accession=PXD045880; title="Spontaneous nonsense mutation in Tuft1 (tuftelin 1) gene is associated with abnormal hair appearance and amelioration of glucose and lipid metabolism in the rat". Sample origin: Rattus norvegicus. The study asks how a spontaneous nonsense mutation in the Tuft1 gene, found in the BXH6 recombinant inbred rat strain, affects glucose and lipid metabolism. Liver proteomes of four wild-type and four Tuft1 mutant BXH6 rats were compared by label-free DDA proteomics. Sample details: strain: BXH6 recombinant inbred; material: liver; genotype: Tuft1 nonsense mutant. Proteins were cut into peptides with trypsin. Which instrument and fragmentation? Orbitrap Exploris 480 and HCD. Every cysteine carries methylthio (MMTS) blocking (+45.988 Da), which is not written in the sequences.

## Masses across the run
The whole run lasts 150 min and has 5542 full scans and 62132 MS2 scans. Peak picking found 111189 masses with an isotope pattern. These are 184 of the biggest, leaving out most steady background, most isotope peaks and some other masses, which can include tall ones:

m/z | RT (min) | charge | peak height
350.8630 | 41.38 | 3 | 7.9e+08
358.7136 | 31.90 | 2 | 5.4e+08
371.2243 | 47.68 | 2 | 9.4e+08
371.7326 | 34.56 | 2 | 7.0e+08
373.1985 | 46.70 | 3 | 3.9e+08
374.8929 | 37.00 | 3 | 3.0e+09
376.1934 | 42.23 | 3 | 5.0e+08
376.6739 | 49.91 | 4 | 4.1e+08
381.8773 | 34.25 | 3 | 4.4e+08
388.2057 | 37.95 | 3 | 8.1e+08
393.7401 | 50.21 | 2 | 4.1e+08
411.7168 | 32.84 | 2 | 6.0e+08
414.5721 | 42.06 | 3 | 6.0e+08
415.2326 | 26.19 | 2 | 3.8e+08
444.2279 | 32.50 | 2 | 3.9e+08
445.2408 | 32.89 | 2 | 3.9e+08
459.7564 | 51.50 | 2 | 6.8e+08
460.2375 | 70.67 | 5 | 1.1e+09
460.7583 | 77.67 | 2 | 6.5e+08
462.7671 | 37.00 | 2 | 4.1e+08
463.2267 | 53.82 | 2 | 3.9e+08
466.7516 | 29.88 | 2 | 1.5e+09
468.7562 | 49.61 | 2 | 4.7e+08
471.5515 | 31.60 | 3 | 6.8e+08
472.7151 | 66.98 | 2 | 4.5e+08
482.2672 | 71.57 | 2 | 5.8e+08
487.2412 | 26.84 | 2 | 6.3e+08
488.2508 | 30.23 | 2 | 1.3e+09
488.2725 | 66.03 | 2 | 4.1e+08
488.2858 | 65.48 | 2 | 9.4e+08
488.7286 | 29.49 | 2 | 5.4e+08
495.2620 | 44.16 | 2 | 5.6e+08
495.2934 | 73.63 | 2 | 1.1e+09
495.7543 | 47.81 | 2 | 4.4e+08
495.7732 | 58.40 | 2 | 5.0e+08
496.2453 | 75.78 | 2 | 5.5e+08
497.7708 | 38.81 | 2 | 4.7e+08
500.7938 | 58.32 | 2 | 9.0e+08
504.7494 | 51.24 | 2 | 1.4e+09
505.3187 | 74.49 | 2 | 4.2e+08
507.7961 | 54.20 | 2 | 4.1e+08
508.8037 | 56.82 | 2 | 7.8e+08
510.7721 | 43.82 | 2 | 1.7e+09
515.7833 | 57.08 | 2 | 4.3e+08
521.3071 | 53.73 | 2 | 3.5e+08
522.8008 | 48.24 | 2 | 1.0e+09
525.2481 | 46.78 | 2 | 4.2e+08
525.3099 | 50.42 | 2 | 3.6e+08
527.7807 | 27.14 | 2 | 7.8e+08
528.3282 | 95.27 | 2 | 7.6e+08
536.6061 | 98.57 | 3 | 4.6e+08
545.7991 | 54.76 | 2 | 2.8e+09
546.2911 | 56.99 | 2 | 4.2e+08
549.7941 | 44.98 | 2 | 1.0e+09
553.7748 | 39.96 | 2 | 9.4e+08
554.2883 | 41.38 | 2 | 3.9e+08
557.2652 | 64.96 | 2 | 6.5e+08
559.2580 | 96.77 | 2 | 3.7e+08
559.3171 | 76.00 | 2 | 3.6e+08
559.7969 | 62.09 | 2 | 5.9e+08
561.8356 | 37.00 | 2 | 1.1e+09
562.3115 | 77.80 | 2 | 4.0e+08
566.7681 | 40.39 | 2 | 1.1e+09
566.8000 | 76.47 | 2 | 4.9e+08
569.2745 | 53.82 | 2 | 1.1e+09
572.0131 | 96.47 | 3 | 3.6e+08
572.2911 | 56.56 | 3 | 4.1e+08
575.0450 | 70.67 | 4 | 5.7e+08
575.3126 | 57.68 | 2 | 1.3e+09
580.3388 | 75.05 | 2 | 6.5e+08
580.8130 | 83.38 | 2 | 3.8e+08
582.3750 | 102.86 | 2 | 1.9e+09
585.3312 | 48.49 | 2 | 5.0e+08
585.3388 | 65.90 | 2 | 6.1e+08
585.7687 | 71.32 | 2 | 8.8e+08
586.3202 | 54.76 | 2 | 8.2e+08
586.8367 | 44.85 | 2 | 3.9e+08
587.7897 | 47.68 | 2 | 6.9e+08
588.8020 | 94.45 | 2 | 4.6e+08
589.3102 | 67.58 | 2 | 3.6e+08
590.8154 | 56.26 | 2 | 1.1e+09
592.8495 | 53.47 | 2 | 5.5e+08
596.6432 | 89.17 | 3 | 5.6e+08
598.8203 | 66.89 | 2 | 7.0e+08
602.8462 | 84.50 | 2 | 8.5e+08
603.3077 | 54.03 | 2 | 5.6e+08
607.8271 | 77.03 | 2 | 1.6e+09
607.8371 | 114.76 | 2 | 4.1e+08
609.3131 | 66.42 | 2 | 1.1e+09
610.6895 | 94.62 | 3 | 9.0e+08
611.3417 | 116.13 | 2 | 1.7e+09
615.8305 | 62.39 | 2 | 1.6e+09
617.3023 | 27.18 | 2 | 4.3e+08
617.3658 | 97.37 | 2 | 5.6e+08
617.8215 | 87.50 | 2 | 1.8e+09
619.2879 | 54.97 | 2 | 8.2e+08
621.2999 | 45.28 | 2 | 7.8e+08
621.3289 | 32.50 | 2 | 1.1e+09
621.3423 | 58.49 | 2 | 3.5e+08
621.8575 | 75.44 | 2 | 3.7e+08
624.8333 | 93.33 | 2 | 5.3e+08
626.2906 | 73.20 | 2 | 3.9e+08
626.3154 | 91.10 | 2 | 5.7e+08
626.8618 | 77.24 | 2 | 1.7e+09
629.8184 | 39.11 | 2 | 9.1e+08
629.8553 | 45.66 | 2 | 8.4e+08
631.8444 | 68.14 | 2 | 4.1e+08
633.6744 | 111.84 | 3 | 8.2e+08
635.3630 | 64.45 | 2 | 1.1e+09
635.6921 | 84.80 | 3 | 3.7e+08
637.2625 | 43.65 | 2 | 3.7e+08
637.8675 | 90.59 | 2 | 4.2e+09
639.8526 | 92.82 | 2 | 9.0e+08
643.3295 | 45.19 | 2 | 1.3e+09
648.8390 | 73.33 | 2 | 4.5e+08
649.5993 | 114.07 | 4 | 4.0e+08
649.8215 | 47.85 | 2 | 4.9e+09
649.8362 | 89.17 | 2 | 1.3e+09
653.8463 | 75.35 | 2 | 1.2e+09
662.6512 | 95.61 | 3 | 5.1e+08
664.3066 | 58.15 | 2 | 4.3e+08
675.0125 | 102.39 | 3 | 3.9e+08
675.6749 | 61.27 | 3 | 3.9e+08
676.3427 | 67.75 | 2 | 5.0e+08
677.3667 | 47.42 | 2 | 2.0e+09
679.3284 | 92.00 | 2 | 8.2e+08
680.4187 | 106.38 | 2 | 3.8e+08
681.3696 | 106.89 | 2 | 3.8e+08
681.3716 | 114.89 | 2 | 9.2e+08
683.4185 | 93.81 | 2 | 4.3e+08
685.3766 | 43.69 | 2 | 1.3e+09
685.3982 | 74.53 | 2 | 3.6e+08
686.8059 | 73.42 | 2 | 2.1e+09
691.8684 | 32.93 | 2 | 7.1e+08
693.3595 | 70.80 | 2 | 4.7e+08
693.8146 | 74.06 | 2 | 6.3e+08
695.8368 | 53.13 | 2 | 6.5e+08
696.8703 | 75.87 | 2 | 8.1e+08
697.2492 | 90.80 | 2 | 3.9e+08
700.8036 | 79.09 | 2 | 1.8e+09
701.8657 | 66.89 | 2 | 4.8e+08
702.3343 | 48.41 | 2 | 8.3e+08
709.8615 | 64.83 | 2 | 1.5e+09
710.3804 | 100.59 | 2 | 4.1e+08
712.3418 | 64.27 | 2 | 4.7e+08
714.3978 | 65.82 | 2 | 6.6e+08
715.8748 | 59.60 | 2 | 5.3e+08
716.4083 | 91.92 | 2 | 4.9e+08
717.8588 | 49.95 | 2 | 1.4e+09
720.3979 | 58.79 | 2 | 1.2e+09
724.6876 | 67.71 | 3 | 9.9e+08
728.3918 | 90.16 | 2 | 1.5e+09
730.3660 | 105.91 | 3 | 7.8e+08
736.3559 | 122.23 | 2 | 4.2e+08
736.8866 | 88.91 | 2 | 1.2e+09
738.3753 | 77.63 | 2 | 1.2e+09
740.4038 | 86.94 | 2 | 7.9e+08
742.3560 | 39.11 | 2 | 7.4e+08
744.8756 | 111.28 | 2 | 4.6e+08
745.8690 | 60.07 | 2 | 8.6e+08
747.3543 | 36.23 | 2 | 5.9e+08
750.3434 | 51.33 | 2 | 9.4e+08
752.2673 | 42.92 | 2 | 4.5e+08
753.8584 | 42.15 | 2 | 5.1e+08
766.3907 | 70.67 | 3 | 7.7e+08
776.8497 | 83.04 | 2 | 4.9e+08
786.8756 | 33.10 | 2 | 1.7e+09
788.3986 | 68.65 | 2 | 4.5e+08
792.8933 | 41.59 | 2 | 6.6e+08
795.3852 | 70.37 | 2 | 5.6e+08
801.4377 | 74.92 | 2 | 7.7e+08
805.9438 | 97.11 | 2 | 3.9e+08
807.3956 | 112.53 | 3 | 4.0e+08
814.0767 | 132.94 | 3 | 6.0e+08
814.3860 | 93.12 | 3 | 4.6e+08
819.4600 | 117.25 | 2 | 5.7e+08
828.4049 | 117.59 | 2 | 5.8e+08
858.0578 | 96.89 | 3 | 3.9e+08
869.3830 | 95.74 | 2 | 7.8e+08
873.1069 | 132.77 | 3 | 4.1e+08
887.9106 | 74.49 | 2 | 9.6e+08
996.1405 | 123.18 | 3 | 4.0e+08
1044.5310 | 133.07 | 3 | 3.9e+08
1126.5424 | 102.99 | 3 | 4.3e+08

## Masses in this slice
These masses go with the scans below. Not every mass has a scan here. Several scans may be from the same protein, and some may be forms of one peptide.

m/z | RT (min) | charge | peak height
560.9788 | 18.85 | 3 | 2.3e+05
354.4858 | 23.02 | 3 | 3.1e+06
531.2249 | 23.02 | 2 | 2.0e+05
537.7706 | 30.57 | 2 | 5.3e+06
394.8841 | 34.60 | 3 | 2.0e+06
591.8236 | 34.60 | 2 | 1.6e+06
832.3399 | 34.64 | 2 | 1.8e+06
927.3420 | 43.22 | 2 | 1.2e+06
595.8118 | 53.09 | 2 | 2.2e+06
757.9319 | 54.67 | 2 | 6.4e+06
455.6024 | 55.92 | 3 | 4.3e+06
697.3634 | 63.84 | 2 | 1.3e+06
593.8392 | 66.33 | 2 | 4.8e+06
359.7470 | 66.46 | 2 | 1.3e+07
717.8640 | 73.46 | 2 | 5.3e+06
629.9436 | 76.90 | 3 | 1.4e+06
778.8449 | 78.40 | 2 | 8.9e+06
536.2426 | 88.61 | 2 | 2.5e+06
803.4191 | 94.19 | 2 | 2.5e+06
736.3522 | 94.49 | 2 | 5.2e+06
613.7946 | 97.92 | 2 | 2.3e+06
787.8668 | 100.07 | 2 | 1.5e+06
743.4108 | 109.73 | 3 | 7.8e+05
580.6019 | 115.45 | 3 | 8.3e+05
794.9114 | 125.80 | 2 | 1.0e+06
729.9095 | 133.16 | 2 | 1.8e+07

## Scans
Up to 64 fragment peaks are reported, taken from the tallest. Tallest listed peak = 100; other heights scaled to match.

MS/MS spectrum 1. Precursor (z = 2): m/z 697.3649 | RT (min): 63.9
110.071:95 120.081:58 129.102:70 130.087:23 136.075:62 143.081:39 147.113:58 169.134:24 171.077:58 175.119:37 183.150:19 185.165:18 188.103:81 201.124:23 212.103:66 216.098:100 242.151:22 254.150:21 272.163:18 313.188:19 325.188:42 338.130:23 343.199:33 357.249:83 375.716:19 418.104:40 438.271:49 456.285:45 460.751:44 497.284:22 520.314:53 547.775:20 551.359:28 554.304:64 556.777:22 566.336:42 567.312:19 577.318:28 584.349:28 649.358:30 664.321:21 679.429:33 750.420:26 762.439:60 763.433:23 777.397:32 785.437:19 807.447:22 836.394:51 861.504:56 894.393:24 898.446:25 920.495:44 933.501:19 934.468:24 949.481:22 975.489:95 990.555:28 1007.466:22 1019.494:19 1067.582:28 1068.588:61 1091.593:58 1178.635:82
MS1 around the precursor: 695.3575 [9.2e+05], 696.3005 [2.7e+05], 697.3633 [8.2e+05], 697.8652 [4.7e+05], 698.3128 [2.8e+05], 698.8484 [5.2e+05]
Peak assignments: y1 = 147.113; y3 = 357.249; y4 = 520.314; y5 = 649.358; y6 = 762.439; y7 = 861.504; y8 = 990.555; y9 = 1091.593; y10 = 1178.635; b2 = 216.098; y1-H2O = 129.102; y1-NH3 = 130.087; a2 = 188.103; imm. Y = 136.075
Likeliest peptide: NTSTEVLEYPIK
Estimated confidence: firm, 99%
Lower-ranked matches: -
Protein: Ras and Rab interactor 3 (Rin3, A0A0G2K0G9)

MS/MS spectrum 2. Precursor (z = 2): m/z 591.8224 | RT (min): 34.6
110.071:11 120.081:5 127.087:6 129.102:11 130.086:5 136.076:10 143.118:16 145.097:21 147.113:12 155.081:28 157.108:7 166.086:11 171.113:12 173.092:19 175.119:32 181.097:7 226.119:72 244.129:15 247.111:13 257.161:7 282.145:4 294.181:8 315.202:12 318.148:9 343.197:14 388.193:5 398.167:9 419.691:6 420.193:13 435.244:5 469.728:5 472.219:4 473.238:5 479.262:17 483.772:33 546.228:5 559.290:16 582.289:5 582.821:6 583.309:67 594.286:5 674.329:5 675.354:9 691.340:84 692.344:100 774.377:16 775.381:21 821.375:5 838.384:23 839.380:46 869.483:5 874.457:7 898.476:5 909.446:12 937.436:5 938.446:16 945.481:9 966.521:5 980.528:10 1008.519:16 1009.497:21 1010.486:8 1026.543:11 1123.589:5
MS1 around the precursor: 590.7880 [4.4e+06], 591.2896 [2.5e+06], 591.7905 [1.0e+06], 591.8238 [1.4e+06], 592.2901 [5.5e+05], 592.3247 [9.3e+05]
Peak assignments: y1 = 175.119; y7 = 898.476; y8 = 1026.543; b5 = 675.354; b7 = 909.446; b8 = 1008.519; y1-H2O = 157.108; y2-NH3 = 257.161; y8-NH3 = 1009.497; a8 = 980.528; precursor-H2O²⁺ = 582.821; precursor-NH3²⁺ = 583.309; imm. Y = 136.076
Likeliest peptide: RQNYLYAVR
Estimated confidence: firm, 99%
Lower-ranked matches: -
Protein: NADH dehydrogenase [ubiquinone] 1 subunit C2 (Ndufc2, A6I691)

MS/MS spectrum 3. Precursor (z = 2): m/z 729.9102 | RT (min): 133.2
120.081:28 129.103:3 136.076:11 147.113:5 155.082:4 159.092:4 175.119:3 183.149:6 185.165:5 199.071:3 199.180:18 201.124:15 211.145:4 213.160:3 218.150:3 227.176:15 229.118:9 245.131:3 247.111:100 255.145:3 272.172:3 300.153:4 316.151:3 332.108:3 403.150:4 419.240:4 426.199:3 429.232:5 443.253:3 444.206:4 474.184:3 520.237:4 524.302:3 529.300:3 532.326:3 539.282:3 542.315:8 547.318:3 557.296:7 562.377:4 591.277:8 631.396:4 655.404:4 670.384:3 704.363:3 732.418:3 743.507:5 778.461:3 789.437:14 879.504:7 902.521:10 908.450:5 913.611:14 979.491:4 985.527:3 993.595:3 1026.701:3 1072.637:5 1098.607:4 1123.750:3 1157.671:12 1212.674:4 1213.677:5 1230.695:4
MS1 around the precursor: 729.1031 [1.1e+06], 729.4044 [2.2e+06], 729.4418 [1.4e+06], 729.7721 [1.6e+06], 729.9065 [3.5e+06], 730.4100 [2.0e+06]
Peak assignments: y1 = 147.113; y6 = 732.418; y7 = 789.437; y8 = 902.521; y10 = 1072.637; y12 = 1230.695; b2 = 229.118; b3 = 300.153; b5 = 444.206; b6 = 557.296; b7 = 670.384; y1-H2O = 129.103; y8-NH3²⁺ = 443.253; y12-H2O = 1212.674; y12-NH3 = 1213.677; b5-H2O = 426.199; b6-H2O = 539.282; a2 = 201.124; a6 = 529.300
Likeliest peptide: DIASGLIGPLILCK
Estimated confidence: firm, 99%
Lower-ranked matches: -
Protein: Ceruloplasmin (Cp, P13635)

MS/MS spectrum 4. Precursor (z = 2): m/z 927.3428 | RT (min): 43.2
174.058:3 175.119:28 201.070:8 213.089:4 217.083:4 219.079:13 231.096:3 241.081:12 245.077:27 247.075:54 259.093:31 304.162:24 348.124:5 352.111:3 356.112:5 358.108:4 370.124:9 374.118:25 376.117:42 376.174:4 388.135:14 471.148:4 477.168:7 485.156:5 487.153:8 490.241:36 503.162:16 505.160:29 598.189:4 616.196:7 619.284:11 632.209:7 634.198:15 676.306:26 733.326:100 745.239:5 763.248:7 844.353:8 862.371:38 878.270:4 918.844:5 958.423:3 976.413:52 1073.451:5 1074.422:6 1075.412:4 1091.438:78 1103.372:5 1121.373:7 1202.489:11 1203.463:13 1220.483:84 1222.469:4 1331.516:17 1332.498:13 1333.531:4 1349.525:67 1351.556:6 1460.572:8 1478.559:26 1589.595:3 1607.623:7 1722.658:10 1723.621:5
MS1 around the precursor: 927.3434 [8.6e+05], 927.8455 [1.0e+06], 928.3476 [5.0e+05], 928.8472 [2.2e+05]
Peak assignments: y1 = 175.119; y2 = 304.162; y3 = 490.241; y4 = 619.284; y5 = 676.306; y6 = 733.326; y7 = 862.371; y8 = 976.413; y9 = 1091.438; y10 = 1220.483; y11 = 1349.525; y12 = 1478.559; y13 = 1607.623; b2 = 247.075; b3 = 376.117; b4 = 505.160; b5 = 634.198; b6 = 763.248; b7 = 878.270; y7-H2O = 844.353; y9-NH3 = 1074.422; y10-NH3 = 1203.463; y11-H2O = 1331.516; y11-NH3 = 1332.498; y13-H2O = 1589.595; b3-H2O = 358.108; b4-H2O = 487.153; b5-H2O = 616.196; b6-H2O = 745.239; a2 = 219.079; a3 = 348.124; a4 = 477.168; DE-CO internal = 217.083; EE-CO internal = 231.096; EE-H2O internal = 241.081; DE internal = 245.077; EE internal = 259.093; EEE-H2O internal = 370.124; DEE internal = 374.118; EEE internal = 388.135; DEEE internal = 503.162
Likeliest peptide: MDEEEEDNEGGEWER
Estimated confidence: firm, 99%
Lower-ranked matches: -
Protein: Eukaryotic translation initiation factor 3 subunit C (Eif3c, B5DFC8)

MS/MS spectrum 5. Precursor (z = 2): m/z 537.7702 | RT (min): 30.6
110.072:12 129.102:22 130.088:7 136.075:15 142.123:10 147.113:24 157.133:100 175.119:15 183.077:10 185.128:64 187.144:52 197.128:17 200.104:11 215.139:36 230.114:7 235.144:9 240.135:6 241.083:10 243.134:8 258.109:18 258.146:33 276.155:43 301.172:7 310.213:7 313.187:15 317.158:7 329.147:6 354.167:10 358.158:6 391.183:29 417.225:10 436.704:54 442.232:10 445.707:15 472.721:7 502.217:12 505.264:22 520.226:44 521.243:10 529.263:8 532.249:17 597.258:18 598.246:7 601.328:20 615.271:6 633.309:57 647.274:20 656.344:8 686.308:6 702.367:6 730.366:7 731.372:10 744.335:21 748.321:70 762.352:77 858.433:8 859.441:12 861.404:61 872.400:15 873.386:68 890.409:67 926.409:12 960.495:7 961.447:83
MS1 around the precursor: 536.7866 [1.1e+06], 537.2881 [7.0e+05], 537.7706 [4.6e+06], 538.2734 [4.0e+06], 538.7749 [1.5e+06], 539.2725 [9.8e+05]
Peak assignments: y1 = 147.113; y2 = 276.155; y3 = 391.183; y4 = 520.226; y5 = 633.309; y5²⁺ = 317.158; y6 = 762.352; y7 = 890.409; y7²⁺ = 445.707; y8 = 961.447; b2 = 185.128; b3 = 313.187; b4 = 442.232; y1-H2O = 129.102; y1-NH3 = 130.088; y2-H2O = 258.146; y4-H2O = 502.217; y6-H2O = 744.335; y7-H2O = 872.400; y7-NH3 = 873.386; y7-H2O²⁺ = 436.704; a2 = 157.133; AQ internal = 200.104; EL-CO internal = 215.139; QE-CO internal = 230.114; EL internal = 243.134; QE internal = 258.109; AQE internal = 329.147; LED internal = 358.158
Likeliest peptide: LAQELEDEK
Estimated confidence: firm, 99%
Lower-ranked matches: -
Protein: Phosphoacetylglucosamine mutase (Pgm3, A6I1U8)

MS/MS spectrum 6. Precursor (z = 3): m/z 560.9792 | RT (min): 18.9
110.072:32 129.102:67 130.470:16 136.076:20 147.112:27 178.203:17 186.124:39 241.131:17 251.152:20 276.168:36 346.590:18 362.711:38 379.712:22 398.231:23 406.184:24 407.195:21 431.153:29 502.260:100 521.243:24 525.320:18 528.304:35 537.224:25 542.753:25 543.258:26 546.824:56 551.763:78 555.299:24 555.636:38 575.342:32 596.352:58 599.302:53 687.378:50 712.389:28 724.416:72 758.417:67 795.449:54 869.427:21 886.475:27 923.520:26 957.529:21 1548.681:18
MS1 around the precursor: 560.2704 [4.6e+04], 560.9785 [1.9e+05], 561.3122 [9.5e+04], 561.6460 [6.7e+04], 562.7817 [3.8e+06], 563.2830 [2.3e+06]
Peak assignments: y2 = 276.168; y4 = 502.260; y6 = 687.378; y7 = 758.417; y7²⁺ = 379.712; y8 = 886.475; y9 = 957.529; y14²⁺ = 712.389; b5 = 525.320; b6 = 596.352; b7 = 724.416; b7²⁺ = 362.711; b8 = 795.449; b8²⁺ = 398.231; b9 = 923.520; b2-NH3 = 241.131; precursor-NH3³⁺ = 555.299; GK internal = 186.124; precursor-NH3³⁺ isotope = 555.636
Likeliest peptide: TRPVAAQAQAGKPETR
Estimated confidence: firm, 99%
Lower-ranked matches: -
Protein: Treacher Collins Franceschetti syndrome 1, homolog (Predicted), isoform CRA_a (Tcof1_predicted, A6IXE0)

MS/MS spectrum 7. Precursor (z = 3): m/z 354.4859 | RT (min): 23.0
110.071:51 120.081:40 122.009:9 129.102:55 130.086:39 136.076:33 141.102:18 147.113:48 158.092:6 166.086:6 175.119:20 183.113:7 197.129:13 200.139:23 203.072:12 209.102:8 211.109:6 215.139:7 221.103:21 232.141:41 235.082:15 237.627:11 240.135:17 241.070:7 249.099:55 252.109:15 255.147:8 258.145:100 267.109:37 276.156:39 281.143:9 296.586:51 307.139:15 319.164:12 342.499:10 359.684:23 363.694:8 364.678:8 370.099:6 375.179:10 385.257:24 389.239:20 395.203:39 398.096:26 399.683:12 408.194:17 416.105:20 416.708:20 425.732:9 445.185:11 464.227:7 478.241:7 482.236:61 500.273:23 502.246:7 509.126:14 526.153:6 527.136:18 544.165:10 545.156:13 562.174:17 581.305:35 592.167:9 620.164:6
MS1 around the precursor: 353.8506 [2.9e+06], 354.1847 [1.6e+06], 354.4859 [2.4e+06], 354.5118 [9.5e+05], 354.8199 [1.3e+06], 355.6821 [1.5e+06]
Peak assignments: y1 = 147.113; y2 = 276.156; y3 = 389.239; b2 = 267.109; b3 = 416.105; y1-H2O = 129.102; y1-NH3 = 130.086; y2-H2O = 258.145; y4-NH3 = 500.273; b2-H2O = 249.099; b3-H2O = 398.096; b4-H2O = 527.136; HCEQ internal = 544.165; imm. H = 110.071
Likeliest peptide: EHCEQLEK
Estimated confidence: firm, 99%
Lower-ranked matches: -
Protein: Cytochrome b-c1 complex subunit 6, mitochondrial (Uqcrh, Q5M9I5)

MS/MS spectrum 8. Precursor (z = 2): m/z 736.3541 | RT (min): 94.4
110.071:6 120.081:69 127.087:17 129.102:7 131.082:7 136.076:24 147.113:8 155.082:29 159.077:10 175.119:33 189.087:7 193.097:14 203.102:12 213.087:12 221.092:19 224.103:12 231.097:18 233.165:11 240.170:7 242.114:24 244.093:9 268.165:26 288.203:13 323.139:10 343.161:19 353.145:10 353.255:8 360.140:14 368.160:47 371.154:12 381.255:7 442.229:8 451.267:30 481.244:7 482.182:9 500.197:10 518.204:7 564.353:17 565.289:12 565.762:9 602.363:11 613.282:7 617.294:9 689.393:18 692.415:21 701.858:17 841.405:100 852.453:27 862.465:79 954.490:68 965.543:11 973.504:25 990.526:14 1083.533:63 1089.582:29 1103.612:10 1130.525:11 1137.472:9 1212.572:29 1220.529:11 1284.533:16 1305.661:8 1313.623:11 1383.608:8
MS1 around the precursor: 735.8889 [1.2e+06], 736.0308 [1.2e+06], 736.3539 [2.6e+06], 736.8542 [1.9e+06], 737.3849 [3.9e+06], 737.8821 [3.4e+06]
Peak assignments: y1 = 175.119; y2 = 288.203; y3 = 451.267; y4 = 564.353; y5 = 692.415; y6 = 841.405; y7 = 954.490; y8 = 1083.533; y9 = 1212.572; y10 = 1313.623; b2 = 159.077; b3-H2O = 242.114; b4-H2O = 371.154; b5-H2O = 500.197; b6-H2O = 613.282; a2 = 131.082; TEE internal = 360.140; imm. Y = 136.076
Likeliest peptide: GTTEEICQIYLR
Estimated confidence: firm, 99%
Lower-ranked matches: -
Protein: Eukaryotic translation initiation factor 3 subunit C (Eif3c, B5DFC8)

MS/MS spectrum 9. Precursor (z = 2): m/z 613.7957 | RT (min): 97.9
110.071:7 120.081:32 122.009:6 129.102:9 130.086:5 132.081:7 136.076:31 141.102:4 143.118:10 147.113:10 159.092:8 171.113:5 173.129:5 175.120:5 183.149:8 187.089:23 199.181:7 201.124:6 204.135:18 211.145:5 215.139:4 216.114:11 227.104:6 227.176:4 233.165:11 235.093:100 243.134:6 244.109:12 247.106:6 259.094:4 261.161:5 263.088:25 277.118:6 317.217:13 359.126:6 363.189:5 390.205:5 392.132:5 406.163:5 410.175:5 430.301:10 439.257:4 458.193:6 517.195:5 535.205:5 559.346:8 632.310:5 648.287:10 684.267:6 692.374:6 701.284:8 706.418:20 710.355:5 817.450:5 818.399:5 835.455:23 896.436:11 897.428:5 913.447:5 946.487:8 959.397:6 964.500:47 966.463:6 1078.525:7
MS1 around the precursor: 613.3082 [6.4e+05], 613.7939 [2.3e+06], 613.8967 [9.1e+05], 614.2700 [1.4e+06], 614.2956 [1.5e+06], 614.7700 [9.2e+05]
Peak assignments: y1 = 147.113; y2 = 204.135; y3 = 317.217; y4 = 430.301; y5 = 559.346; y6 = 706.418; y7 = 835.455; y8 = 964.500; b2 = 263.088; b3 = 392.132; y1-H2O = 129.102; y1-NH3 = 130.086; y7-H2O = 817.450; y8-H2O = 946.487; a1 = 122.009; a2 = 235.093; LG-CO internal = 143.118; LG internal = 171.113; LL-CO internal = 199.181; LE-CO internal = 215.139; LL internal = 227.176; LE internal = 243.134; EE internal = 259.094; EF internal = 277.118; FEL internal = 390.205; EEF internal = 406.163; EEFE internal = 535.205; imm. F = 120.081
Likeliest peptide: CLEEFELLGK
Estimated confidence: firm, 99%
Lower-ranked matches: -
Protein: Eukaryotic translation initiation factor 3 subunit C (Eif3c, B5DFC8)

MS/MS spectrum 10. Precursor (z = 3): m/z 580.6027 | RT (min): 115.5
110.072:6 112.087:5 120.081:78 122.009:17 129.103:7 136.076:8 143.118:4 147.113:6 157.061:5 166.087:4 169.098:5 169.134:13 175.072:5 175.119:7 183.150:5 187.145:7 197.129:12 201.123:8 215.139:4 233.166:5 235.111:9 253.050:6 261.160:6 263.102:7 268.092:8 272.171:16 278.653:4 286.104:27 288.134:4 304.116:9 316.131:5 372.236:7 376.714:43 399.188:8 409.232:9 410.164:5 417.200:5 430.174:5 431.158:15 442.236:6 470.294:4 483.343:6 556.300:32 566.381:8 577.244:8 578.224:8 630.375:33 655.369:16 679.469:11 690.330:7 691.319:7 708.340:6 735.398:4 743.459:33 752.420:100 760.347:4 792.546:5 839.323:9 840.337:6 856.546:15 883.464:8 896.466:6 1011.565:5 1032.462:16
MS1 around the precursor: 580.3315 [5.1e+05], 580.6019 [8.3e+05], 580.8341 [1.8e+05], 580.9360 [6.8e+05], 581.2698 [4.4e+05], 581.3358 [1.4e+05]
Peak assignments: y1 = 175.119; y2 = 272.171; y3 = 409.232; y4 = 556.300; y4²⁺ = 278.653; y5 = 655.369; y6 = 752.420; y6²⁺ = 376.714; y7 = 883.464; y7²⁺ = 442.236; y8 = 1032.462; b6 = 708.340; y6-NH3 = 735.398; b3-NH3 = 316.131; b4-H2O = 430.174; b4-NH3 = 431.158; b5-H2O = 577.244; b5-NH3 = 578.224; b6-H2O = 690.330; b7-H2O = 839.323; PV-CO internal = 169.134; PV internal = 197.129; FL-CO internal = 233.166; FL internal = 261.160; FD internal = 263.102; imm. H = 110.072; imm. R-NH3 = 112.087; imm. F = 120.081
Likeliest peptide: QGFDFLCMPVFHPR
Estimated confidence: firm, 99%
Lower-ranked matches: -
Protein: Protein arginine N-methyltransferase 5 (Prmt5, A6KGU5)

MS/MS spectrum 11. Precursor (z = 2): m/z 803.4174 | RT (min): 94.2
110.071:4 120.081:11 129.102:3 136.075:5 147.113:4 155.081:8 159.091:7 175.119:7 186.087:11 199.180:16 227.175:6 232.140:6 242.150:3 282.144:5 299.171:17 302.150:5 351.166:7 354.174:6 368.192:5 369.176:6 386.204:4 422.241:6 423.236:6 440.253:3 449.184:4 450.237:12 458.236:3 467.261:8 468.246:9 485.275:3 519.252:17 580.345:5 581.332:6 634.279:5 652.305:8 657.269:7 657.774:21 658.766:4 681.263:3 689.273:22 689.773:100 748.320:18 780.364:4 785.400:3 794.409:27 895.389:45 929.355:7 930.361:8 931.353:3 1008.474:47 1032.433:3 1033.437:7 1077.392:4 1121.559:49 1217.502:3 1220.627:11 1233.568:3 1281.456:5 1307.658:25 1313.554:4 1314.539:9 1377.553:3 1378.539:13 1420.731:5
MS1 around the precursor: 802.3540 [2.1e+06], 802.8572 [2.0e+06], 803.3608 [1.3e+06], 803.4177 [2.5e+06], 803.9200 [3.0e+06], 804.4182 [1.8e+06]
Peak assignments: y1 = 175.119; y2 = 232.140; y5 = 519.252; y6 = 634.279; y7 = 748.320; y8 = 895.389; y9 = 1008.474; y10 = 1121.559; y11 = 1220.627; y12 = 1307.658; y13 = 1420.731; b2 = 186.087; b3 = 299.171; b4 = 386.204; b5 = 485.275; b3-NH3 = 282.144; b4-H2O = 368.192; b4-NH3 = 369.176; b5-H2O = 467.261; b5-NH3 = 468.246; b6-H2O = 580.345; b6-NH3 = 581.332; precursor-H2O²⁺ = 794.409; LL-CO internal = 199.180; LL internal = 227.175; imm. F = 120.081
Likeliest peptide: QGLSVLLFNDGTEGR
Estimated confidence: firm, 99%
Lower-ranked matches: -
Protein: Phosphoacetylglucosamine mutase (Pgm3, A6I1U8)

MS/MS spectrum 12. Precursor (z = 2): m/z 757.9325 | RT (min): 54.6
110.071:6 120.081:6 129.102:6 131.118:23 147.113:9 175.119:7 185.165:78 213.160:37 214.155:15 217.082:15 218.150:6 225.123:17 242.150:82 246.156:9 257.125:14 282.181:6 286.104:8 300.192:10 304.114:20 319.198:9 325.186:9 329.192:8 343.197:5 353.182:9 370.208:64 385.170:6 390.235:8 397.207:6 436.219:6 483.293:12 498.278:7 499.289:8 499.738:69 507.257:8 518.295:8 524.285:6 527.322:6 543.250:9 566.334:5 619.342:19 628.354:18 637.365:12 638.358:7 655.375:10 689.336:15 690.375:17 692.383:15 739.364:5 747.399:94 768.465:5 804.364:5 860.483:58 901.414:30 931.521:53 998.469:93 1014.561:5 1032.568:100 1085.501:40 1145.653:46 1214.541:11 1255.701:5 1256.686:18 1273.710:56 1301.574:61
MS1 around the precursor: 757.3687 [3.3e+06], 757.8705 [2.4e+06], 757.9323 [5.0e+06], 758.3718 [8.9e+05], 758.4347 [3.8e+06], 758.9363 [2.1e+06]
Peak assignments: y1 = 147.113; y2 = 218.150; y3 = 319.198; y4 = 390.235; y5 = 518.295; y6 = 619.342; y7 = 690.375; y8 = 747.399; y9 = 860.483; y10 = 931.521; y11 = 1032.568; y12 = 1145.653; y13 = 1273.710; y13²⁺ = 637.365; b2 = 242.150; b3 = 370.208; b4 = 483.293; b6 = 655.375; b7 = 768.465; y1-H2O = 129.102; y11-H2O = 1014.561; y13-H2O = 1255.701; y13-NH3 = 1256.686; y13-H2O²⁺ = 628.354; y14-H2O²⁺ = 692.383; b2-NH3 = 225.123; b3-NH3 = 353.182; b5-H2O = 566.334; a2 = 214.155; QQ internal = 257.125; QLT-H2O internal = 325.186; QLT internal = 343.197
Likeliest peptide: IQQLTALGATQATAK
Estimated confidence: firm, 99%
Lower-ranked matches: -
Protein: Prefoldin subunit 5 (Pfdn5, B5DFN4)
Probably mixed in: VISESPPDQWEAR (2+, m/z 757.37): y1 = 175.119; b2 = 213.160; y2 = 246.156; b3 = 300.192; y5 = 689.336; y6 = 804.364; y7 = 901.414; y8 = 998.469; y9 = 1085.501; y10 = 1214.541; y11 = 1301.574

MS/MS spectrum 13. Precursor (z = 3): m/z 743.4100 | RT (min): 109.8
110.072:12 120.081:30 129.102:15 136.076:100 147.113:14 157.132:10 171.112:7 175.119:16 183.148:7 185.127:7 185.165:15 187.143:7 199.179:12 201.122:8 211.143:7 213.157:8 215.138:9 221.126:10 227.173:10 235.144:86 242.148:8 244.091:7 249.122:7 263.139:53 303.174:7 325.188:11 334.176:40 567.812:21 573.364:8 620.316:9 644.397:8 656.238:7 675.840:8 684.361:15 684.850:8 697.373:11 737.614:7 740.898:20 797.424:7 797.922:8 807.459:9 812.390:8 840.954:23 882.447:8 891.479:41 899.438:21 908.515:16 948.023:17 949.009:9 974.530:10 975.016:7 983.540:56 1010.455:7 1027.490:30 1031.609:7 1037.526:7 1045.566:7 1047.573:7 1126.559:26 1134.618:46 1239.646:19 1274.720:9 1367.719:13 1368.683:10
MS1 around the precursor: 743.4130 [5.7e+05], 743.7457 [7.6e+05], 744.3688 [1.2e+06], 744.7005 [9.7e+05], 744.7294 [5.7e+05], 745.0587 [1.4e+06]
Peak assignments: y1 = 175.119; y2 = 303.174; y6 = 697.373; y8 = 899.438; y9 = 1027.490; y10 = 1126.559; y11 = 1239.646; y12²⁺ = 684.361; y13²⁺ = 740.898; y15²⁺ = 840.954; y16²⁺ = 891.479; y17²⁺ = 948.023; y18²⁺ = 983.540; b2 = 263.139; b3 = 334.176; y9-NH3 = 1010.455; y12-NH3²⁺ = 675.840; y18-H2O²⁺ = 974.530; y18-NH3²⁺ = 975.016; a2 = 235.144; AL-CO internal = 157.132; VA internal = 171.112; AL internal = 185.127; LT-CO internal = 187.143; LL-CO internal = 199.179; SL internal = 201.122; LT internal = 215.138; LL internal = 227.173; LQ internal = 242.148; imm. H = 110.072; imm. Y = 136.076
Likeliest peptide: YVALTSLLQLVQSDHSAVQR
Estimated confidence: firm, 99%
Lower-ranked matches: -
Protein: AP-1 complex subunit gamma (Ap1g2, A6KGZ0)

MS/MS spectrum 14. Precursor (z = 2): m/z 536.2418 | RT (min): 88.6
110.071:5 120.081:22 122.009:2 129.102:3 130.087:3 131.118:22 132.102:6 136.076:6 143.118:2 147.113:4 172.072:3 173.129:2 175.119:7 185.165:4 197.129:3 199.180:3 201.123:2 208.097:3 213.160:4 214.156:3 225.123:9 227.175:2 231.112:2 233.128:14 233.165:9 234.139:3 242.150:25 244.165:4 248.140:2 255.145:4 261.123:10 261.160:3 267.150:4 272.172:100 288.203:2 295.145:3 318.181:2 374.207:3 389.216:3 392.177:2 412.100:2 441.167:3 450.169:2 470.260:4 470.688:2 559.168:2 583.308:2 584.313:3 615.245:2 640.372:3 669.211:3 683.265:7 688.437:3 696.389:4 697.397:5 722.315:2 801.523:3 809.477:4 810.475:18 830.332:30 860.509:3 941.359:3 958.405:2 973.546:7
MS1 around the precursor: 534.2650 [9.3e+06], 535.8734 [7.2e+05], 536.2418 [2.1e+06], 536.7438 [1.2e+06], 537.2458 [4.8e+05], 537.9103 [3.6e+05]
Peak assignments: y1 = 175.119; y2 = 272.172; y5 = 683.265; y6 = 830.332; b2 = 242.150; b3 = 389.216; y2-NH3 = 255.145; y7-NH3 = 941.359; b2-NH3 = 225.123; a2 = 214.156; FF-CO internal = 267.150; FF internal = 295.145; FCD internal = 412.100; FFCD internal = 559.168; imm. F = 120.081
Likeliest peptide: LQFFCDPR
Estimated confidence: good, 95%
Lower-ranked matches: -
Protein: Acylglycerol kinase, mitochondrial (Agk, D3Z9L0)

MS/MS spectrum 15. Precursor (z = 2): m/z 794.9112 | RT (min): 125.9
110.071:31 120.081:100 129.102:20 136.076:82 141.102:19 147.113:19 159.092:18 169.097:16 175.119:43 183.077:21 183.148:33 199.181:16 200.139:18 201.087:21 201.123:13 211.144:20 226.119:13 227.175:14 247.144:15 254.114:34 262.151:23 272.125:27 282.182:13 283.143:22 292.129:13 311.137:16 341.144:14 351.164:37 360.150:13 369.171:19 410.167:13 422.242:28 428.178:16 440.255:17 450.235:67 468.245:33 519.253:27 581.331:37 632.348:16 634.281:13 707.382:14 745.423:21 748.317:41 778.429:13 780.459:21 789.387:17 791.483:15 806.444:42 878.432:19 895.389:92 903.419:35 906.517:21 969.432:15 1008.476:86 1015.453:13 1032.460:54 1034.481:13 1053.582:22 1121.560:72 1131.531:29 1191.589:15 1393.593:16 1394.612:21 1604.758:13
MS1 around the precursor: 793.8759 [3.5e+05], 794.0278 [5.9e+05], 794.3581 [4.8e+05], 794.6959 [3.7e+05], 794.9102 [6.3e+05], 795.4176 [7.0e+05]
Relative to scan 11, the neutral mass is about 17.01 Da lighter. Recurring here: that scan's y1, y5, y6, y7, y8, y9 and y10.
Peak assignments: y1 = 175.119; y5 = 519.253; y6 = 634.281; y7 = 748.317; y8 = 895.389; y9 = 1008.476; y10 = 1121.560; b5 = 468.245; b6 = 581.331; b4-H2O = 351.164; b5-H2O = 450.235; imm. F = 120.081
Likeliest peptide: [-17.0265]-QGLSVLLFNDGTEGR
Estimated confidence: good, 90%
Lower-ranked matches: -
Protein: Phosphoacetylglucosamine mutase (Pgm3, A6I1U8)

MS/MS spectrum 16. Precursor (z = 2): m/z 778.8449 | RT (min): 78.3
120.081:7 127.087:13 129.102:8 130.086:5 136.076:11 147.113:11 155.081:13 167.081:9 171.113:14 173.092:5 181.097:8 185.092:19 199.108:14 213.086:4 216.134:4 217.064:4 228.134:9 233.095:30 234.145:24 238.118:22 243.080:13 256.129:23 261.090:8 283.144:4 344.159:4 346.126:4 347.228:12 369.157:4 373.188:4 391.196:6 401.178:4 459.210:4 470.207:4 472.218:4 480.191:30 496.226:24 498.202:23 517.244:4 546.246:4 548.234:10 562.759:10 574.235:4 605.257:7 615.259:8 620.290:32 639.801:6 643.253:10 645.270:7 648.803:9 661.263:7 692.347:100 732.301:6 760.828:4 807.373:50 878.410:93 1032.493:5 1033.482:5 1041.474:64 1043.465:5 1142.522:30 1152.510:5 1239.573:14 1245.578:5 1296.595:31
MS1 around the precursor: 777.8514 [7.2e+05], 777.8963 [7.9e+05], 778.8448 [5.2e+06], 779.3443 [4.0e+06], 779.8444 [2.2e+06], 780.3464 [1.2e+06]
Peak assignments: y1 = 147.113; y2 = 234.145; y3 = 347.228; y4 = 496.226; y6 = 692.347; y7 = 807.373; y8 = 878.410; y9 = 1041.474; y10 = 1142.522; y11 = 1239.573; y11²⁺ = 620.290; y12 = 1296.595; y12²⁺ = 648.803; b2 = 261.090; y1-H2O = 129.102; y1-NH3 = 130.086; y2-H2O = 216.134; y10-H2O²⁺ = 562.759; y12-H2O²⁺ = 639.801; b2-H2O = 243.080; b5-H2O = 498.202; b6-H2O = 661.263; b7-H2O = 732.301; a2 = 233.095; GP-CO internal = 127.087; GP internal = 155.081; PT-CO internal = 171.113; PT-H2O internal = 181.097; DP-CO internal = 185.092; PT internal = 199.108; DP internal = 213.086; GPT-H2O internal = 238.118; GPT internal = 256.129; PVC internal = 346.126; PVCL internal = 459.210; PTYAD internal = 548.234; imm. Y = 136.076
Likeliest peptide: EMGPTYADPVCLSK
Estimated confidence: firm, 99%
Lower-ranked matches: -
Protein: Ceruloplasmin (Cp, P13635)

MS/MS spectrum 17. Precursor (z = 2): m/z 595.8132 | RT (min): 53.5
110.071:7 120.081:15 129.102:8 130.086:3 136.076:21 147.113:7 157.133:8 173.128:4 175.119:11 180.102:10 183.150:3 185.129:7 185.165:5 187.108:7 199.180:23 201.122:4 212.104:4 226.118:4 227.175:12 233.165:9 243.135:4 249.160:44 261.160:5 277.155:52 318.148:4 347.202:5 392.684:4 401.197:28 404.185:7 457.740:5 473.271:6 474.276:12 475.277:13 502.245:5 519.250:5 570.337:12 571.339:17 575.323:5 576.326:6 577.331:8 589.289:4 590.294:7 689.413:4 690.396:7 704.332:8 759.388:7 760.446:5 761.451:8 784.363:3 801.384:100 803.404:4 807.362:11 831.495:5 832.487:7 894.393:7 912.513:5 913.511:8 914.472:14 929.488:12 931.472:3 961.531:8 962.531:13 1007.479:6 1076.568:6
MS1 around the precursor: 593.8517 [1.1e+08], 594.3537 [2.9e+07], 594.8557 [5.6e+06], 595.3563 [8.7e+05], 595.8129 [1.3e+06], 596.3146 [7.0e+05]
Peak assignments: y1 = 175.119; y3 = 347.202; y5 = 519.250; y6 = 590.294; y7 = 704.332; y8 = 801.384; y8²⁺ = 401.197; y9 = 914.472; y9²⁺ = 457.740; b2 = 277.155; y8-NH3 = 784.363; y8-NH3²⁺ = 392.684; a2 = 249.160; LI-CO internal = 199.180; PN internal = 212.104; LI internal = 227.175; imm. Y = 136.076
Likeliest peptide: YLIPNAGDATR
Estimated confidence: firm, 99%
Lower-ranked matches: -
Protein: TBC1 domain family member 23 (Tbc1d23, D4AAH9)

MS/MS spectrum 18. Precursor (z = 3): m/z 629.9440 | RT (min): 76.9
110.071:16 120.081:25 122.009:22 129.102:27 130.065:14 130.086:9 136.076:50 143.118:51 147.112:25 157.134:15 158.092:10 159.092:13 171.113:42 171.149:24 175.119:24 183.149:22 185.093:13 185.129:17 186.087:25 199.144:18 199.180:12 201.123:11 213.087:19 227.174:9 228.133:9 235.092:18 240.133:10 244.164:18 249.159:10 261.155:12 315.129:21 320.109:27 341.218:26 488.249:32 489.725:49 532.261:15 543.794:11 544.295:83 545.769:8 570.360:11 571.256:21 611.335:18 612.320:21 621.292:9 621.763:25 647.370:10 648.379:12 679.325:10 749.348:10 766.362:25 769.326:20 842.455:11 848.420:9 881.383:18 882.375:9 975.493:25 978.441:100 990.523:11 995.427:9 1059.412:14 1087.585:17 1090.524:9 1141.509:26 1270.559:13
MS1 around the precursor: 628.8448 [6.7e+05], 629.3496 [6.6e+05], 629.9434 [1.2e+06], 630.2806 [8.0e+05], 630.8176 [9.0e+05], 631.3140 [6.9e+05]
Peak assignments: y1 = 175.119; y4 = 532.261; y5 = 679.325; y6 = 766.362; y7 = 881.383; y8 = 978.441; y8²⁺ = 489.725; y9 = 1141.509; y9²⁺ = 571.256; b2 = 171.113; b3 = 320.109; y1-NH3 = 158.092; a2 = 143.118; PD-CO internal = 185.093; NA internal = 186.087; PD internal = 213.087; IN internal = 228.133; NAE internal = 315.129; imm. H = 110.071; imm. F = 120.081; imm. Y = 136.076
Likeliest peptide: LGCINAEYPDSFGHYR
Estimated confidence: firm, 99%
Lower-ranked matches: -
Protein: Alpha-1,6-mannosyl-glycoprotein 2-beta-N-acetylglucosaminyltransferase (Mgat2, Q09326)

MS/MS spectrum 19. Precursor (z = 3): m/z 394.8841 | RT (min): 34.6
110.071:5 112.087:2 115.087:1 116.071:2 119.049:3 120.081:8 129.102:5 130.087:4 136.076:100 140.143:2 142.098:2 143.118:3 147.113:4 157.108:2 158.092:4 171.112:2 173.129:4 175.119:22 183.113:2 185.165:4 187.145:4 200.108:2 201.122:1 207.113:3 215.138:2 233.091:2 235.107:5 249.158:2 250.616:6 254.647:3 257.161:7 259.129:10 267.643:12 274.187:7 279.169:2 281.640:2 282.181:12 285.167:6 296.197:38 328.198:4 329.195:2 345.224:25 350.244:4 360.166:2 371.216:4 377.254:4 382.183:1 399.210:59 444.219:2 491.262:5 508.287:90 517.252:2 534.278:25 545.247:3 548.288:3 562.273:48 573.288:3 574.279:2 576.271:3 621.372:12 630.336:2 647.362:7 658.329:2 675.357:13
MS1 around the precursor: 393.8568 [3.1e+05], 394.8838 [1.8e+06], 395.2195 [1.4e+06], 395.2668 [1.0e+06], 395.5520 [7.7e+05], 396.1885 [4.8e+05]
Peak assignments: y1 = 175.119; y2 = 274.187; y3 = 345.224; y4 = 508.287; y4²⁺ = 254.647; y5 = 621.372; b2 = 285.167; b3 = 399.210; b3²⁺ = 200.108; b4 = 562.273; b4²⁺ = 281.640; b5 = 675.357; y1-H2O = 157.108; y1-NH3 = 158.092; y2-NH3 = 257.161; y3-NH3 = 328.198; y4-NH3 = 491.262; b3-NH3 = 382.183; b4-NH3 = 545.247; b5-NH3 = 658.329; a3 = 371.216; a4 = 534.278; a5 = 647.362; AV-CO internal = 143.118; AV internal = 171.112; YA-CO internal = 207.113; YA internal = 235.107; imm. R-NH3 = 112.087; imm. Y = 136.076
Likeliest peptide: RQNYLYAVR
Estimated confidence: firm, 99%
Lower-ranked matches: -
Protein: NADH dehydrogenase [ubiquinone] 1 subunit C2 (Ndufc2, A6I691)

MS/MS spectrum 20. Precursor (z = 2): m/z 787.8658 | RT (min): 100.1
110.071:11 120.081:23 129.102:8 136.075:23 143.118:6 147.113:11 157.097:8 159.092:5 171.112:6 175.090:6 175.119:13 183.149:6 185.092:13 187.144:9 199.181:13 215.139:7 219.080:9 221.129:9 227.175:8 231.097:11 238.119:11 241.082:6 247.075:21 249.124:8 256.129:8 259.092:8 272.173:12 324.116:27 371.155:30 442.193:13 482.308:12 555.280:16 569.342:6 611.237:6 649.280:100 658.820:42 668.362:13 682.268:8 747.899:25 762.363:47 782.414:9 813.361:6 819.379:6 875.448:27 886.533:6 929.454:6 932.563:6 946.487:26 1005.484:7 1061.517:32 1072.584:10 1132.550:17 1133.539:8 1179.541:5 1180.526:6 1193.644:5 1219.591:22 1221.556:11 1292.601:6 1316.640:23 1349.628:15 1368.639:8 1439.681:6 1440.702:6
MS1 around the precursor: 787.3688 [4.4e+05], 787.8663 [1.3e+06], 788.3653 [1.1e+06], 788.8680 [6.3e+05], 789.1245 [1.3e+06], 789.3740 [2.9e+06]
Peak assignments: y1 = 175.119; y2 = 324.116; y5 = 649.280; y6 = 762.363; y7 = 875.448; y8 = 946.487; y9 = 1061.517; y10 = 1132.550; y11 = 1219.591; y12 = 1316.640; y12²⁺ = 658.820; b2 = 259.092; b8 = 813.361; y8-NH3 = 929.454; b2-H2O = 241.082; b6-H2O = 611.237; b7-H2O = 682.268; b10-H2O = 1005.484; a2 = 231.097; PS-CO internal = 157.097; PS internal = 185.092; LL-CO internal = 199.181; LL internal = 227.175; PSA-H2O internal = 238.119; PSA internal = 256.129; PSAD internal = 371.155; PSADA internal = 442.193; PSADAL internal = 555.280
Likeliest peptide: EEPSADALLPIDCR
Estimated confidence: firm, 99%
Lower-ranked matches: -
Protein: Complement component C9 (C9, Q62930)

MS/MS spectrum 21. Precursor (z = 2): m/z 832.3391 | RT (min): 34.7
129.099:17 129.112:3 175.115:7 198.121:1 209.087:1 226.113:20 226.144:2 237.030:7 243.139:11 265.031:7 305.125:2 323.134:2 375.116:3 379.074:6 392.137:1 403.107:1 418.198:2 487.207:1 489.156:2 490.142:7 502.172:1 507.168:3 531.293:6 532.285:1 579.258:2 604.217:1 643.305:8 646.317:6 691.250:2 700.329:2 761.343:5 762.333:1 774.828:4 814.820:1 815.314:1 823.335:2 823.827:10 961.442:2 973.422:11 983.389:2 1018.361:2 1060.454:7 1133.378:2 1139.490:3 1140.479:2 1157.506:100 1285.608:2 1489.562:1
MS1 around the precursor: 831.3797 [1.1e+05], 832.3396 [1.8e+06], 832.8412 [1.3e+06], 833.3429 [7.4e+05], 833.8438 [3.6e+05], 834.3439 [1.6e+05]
Peak assignments: y4 = 531.293; y5 = 646.317; y6 = 761.343; y8 = 973.422; y9 = 1060.454; y10 = 1157.506; y10²⁺ = 579.258; y11 = 1285.608; y11²⁺ = 643.305; y12²⁺ = 700.329; y13²⁺ = 774.828; b2 = 265.031; b3 = 379.074; b4 = 507.168; b5 = 604.217; b6 = 691.250; b9 = 1018.361; b10 = 1133.378; b13 = 1489.562; y10-H2O = 1139.490; y10-NH3 = 1140.479; b4-H2O = 489.156; b4-NH3 = 490.142; precursor-H2O²⁺ = 823.335; precursor-NH3²⁺ = 823.827; imm. R = 129.112
Likeliest peptide: DCNKPSPDDDIQDR
Estimated confidence: firm, 99%
Lower-ranked matches: -
Protein: Ceruloplasmin (Cp, P13635)

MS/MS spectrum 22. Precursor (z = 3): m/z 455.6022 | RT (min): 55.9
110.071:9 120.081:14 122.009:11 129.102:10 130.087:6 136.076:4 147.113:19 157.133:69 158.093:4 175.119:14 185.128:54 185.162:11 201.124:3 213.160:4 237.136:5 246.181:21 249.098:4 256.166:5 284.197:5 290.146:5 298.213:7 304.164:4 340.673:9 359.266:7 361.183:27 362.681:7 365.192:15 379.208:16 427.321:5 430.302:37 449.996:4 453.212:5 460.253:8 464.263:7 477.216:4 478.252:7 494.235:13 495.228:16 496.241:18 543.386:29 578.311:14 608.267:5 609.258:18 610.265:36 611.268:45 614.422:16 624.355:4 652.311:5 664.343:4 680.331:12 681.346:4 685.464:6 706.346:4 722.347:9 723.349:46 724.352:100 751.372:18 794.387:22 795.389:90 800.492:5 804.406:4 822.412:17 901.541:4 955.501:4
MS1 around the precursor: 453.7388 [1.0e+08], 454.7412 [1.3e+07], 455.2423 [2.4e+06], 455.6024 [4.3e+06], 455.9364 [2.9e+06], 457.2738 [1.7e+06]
Peak assignments: y1 = 147.113; y2 = 246.181; y3 = 359.266; y4 = 430.302; y5 = 543.386; y6 = 614.422; y7 = 685.464; y8 = 800.492; y9 = 901.541; b3 = 365.192; b4 = 464.263; b6 = 680.331; b6²⁺ = 340.673; b7 = 751.372; b8 = 822.412; y1-H2O = 129.102; y1-NH3 = 130.087; y12-H2O²⁺ = 624.355; b8-H2O = 804.406; AAL internal = 256.166; AIV internal = 284.197; LAI internal = 298.213; HVTD internal = 453.212; imm. H = 110.071
Likeliest peptide: VQHVTDAALAIVK
Estimated confidence: firm, 99%
Lower-ranked matches: -
Protein: Acylglycerol kinase, mitochondrial (Agk, D3Z9L0)

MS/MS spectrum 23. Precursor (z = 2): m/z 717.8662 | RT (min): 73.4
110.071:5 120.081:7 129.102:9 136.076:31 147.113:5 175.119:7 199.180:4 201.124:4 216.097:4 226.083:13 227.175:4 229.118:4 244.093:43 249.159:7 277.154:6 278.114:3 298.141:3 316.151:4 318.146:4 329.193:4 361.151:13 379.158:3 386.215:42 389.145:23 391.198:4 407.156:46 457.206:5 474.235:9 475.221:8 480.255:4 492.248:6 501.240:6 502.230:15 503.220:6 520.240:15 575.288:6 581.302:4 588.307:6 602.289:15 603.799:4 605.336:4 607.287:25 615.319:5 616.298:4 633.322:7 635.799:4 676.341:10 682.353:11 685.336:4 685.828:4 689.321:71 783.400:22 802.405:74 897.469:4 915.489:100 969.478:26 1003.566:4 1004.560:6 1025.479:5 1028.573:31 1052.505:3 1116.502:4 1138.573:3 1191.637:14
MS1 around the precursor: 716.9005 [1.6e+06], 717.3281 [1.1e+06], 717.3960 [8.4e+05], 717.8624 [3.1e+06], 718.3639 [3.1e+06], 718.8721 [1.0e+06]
Peak assignments: y1 = 175.119; y3 = 329.193; y4 = 386.215; y5 = 501.240; y6 = 602.289; y7 = 689.321; y8 = 802.405; y9 = 915.489; y10 = 1028.573; y11 = 1191.637; b2 = 244.093; b3 = 407.156; b4 = 520.240; b5 = 633.322; b2-H2O = 226.083; b3-H2O = 389.145; b4-H2O = 502.230; b5-H2O = 615.319; b5-NH3 = 616.298; a2 = 216.097; a3 = 379.158; a4 = 492.248; IL-CO internal = 199.180; LS internal = 201.124; IL internal = 227.175; YI-CO internal = 249.159; YI internal = 277.154; NY internal = 278.114; NYI internal = 391.198; imm. Y = 136.076
Likeliest peptide: ENYILLSTDGPGR
Estimated confidence: firm, 99%
Lower-ranked matches: -
Protein: 5-phosphohydroxy-L-lysine phospho-lyase (Phykpl, A0A8J8XD81)

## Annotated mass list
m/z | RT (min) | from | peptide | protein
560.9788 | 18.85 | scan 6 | TRPVAAQAQAGKPETR | Treacher Collins Franceschetti syndrome 1, homolog (Predicted), isoform CRA_a (A6IXE0)
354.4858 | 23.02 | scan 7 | EHCEQLEK | Uqcrh
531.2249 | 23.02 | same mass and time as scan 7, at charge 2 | EHCEQLEK | Uqcrh
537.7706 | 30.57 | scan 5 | LAQELEDEK | Pgm3
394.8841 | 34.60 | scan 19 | RQNYLYAVR | Ndufc2
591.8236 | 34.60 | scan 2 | RQNYLYAVR | Ndufc2
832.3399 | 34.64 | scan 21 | DCNKPSPDDDIQDR | Cp
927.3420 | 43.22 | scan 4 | MDEEEEDNEGGEWER | Eif3c
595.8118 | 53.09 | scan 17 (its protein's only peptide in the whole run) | YLIPNAGDATR | Tbc1d23 (rests on one peptide)
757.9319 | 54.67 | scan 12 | IQQLTALGATQATAK | Pfdn5
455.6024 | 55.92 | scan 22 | VQHVTDAALAIVK | Agk
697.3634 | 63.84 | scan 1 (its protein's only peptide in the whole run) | NTSTEVLEYPIK | Rin3 (rests on one peptide)
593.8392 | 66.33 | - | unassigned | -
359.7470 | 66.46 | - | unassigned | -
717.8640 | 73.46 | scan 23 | ENYILLSTDGPGR | Phykpl
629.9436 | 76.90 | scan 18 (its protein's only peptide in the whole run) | LGCINAEYPDSFGHYR | Mgat2 (rests on one peptide)
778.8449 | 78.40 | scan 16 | EMGPTYADPVCLSK | Cp
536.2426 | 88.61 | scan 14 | LQFFCDPR | Agk
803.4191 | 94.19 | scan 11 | QGLSVLLFNDGTEGR | Pgm3
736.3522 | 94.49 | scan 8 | GTTEEICQIYLR | Eif3c
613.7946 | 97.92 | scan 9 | CLEEFELLGK | Eif3c
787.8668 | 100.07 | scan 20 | EEPSADALLPIDCR | C9
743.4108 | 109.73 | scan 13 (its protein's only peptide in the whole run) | YVALTSLLQLVQSDHSAVQR | Ap1g2 (rests on one peptide)
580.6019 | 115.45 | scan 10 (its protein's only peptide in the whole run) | QGFDFLCMPVFHPR | Prmt5 (rests on one peptide)
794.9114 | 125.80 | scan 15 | [-17.0265]-QGLSVLLFNDGTEGR | Pgm3
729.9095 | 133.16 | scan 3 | DIASGLIGPLILCK | Cp

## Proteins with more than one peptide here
- Scans 3, 16 and 21: 3 peptides of Ceruloplasmin (Cp, P13635). These scans cover residues 187-200, 355-368 and 518-531 of its 1059 residues.
- Scans 4, 8 and 9: 3 peptides of Eukaryotic translation initiation factor 3 subunit C (Eif3c, B5DFC8). These scans cover residues 79-88, 287-301 and 492-503 of its 911 residues.
- Scans 5, 11 and 15: 2 peptides of Phosphoacetylglucosamine mutase (Pgm3, A6I1U8). These scans cover residues 230-244 and 390-398 of its 552 residues.
- Scans 14 and 22: 2 peptides of Acylglycerol kinase, mitochondrial (Agk, D3Z9L0). These scans cover residues 241-253 and 472-479 of its 490 residues.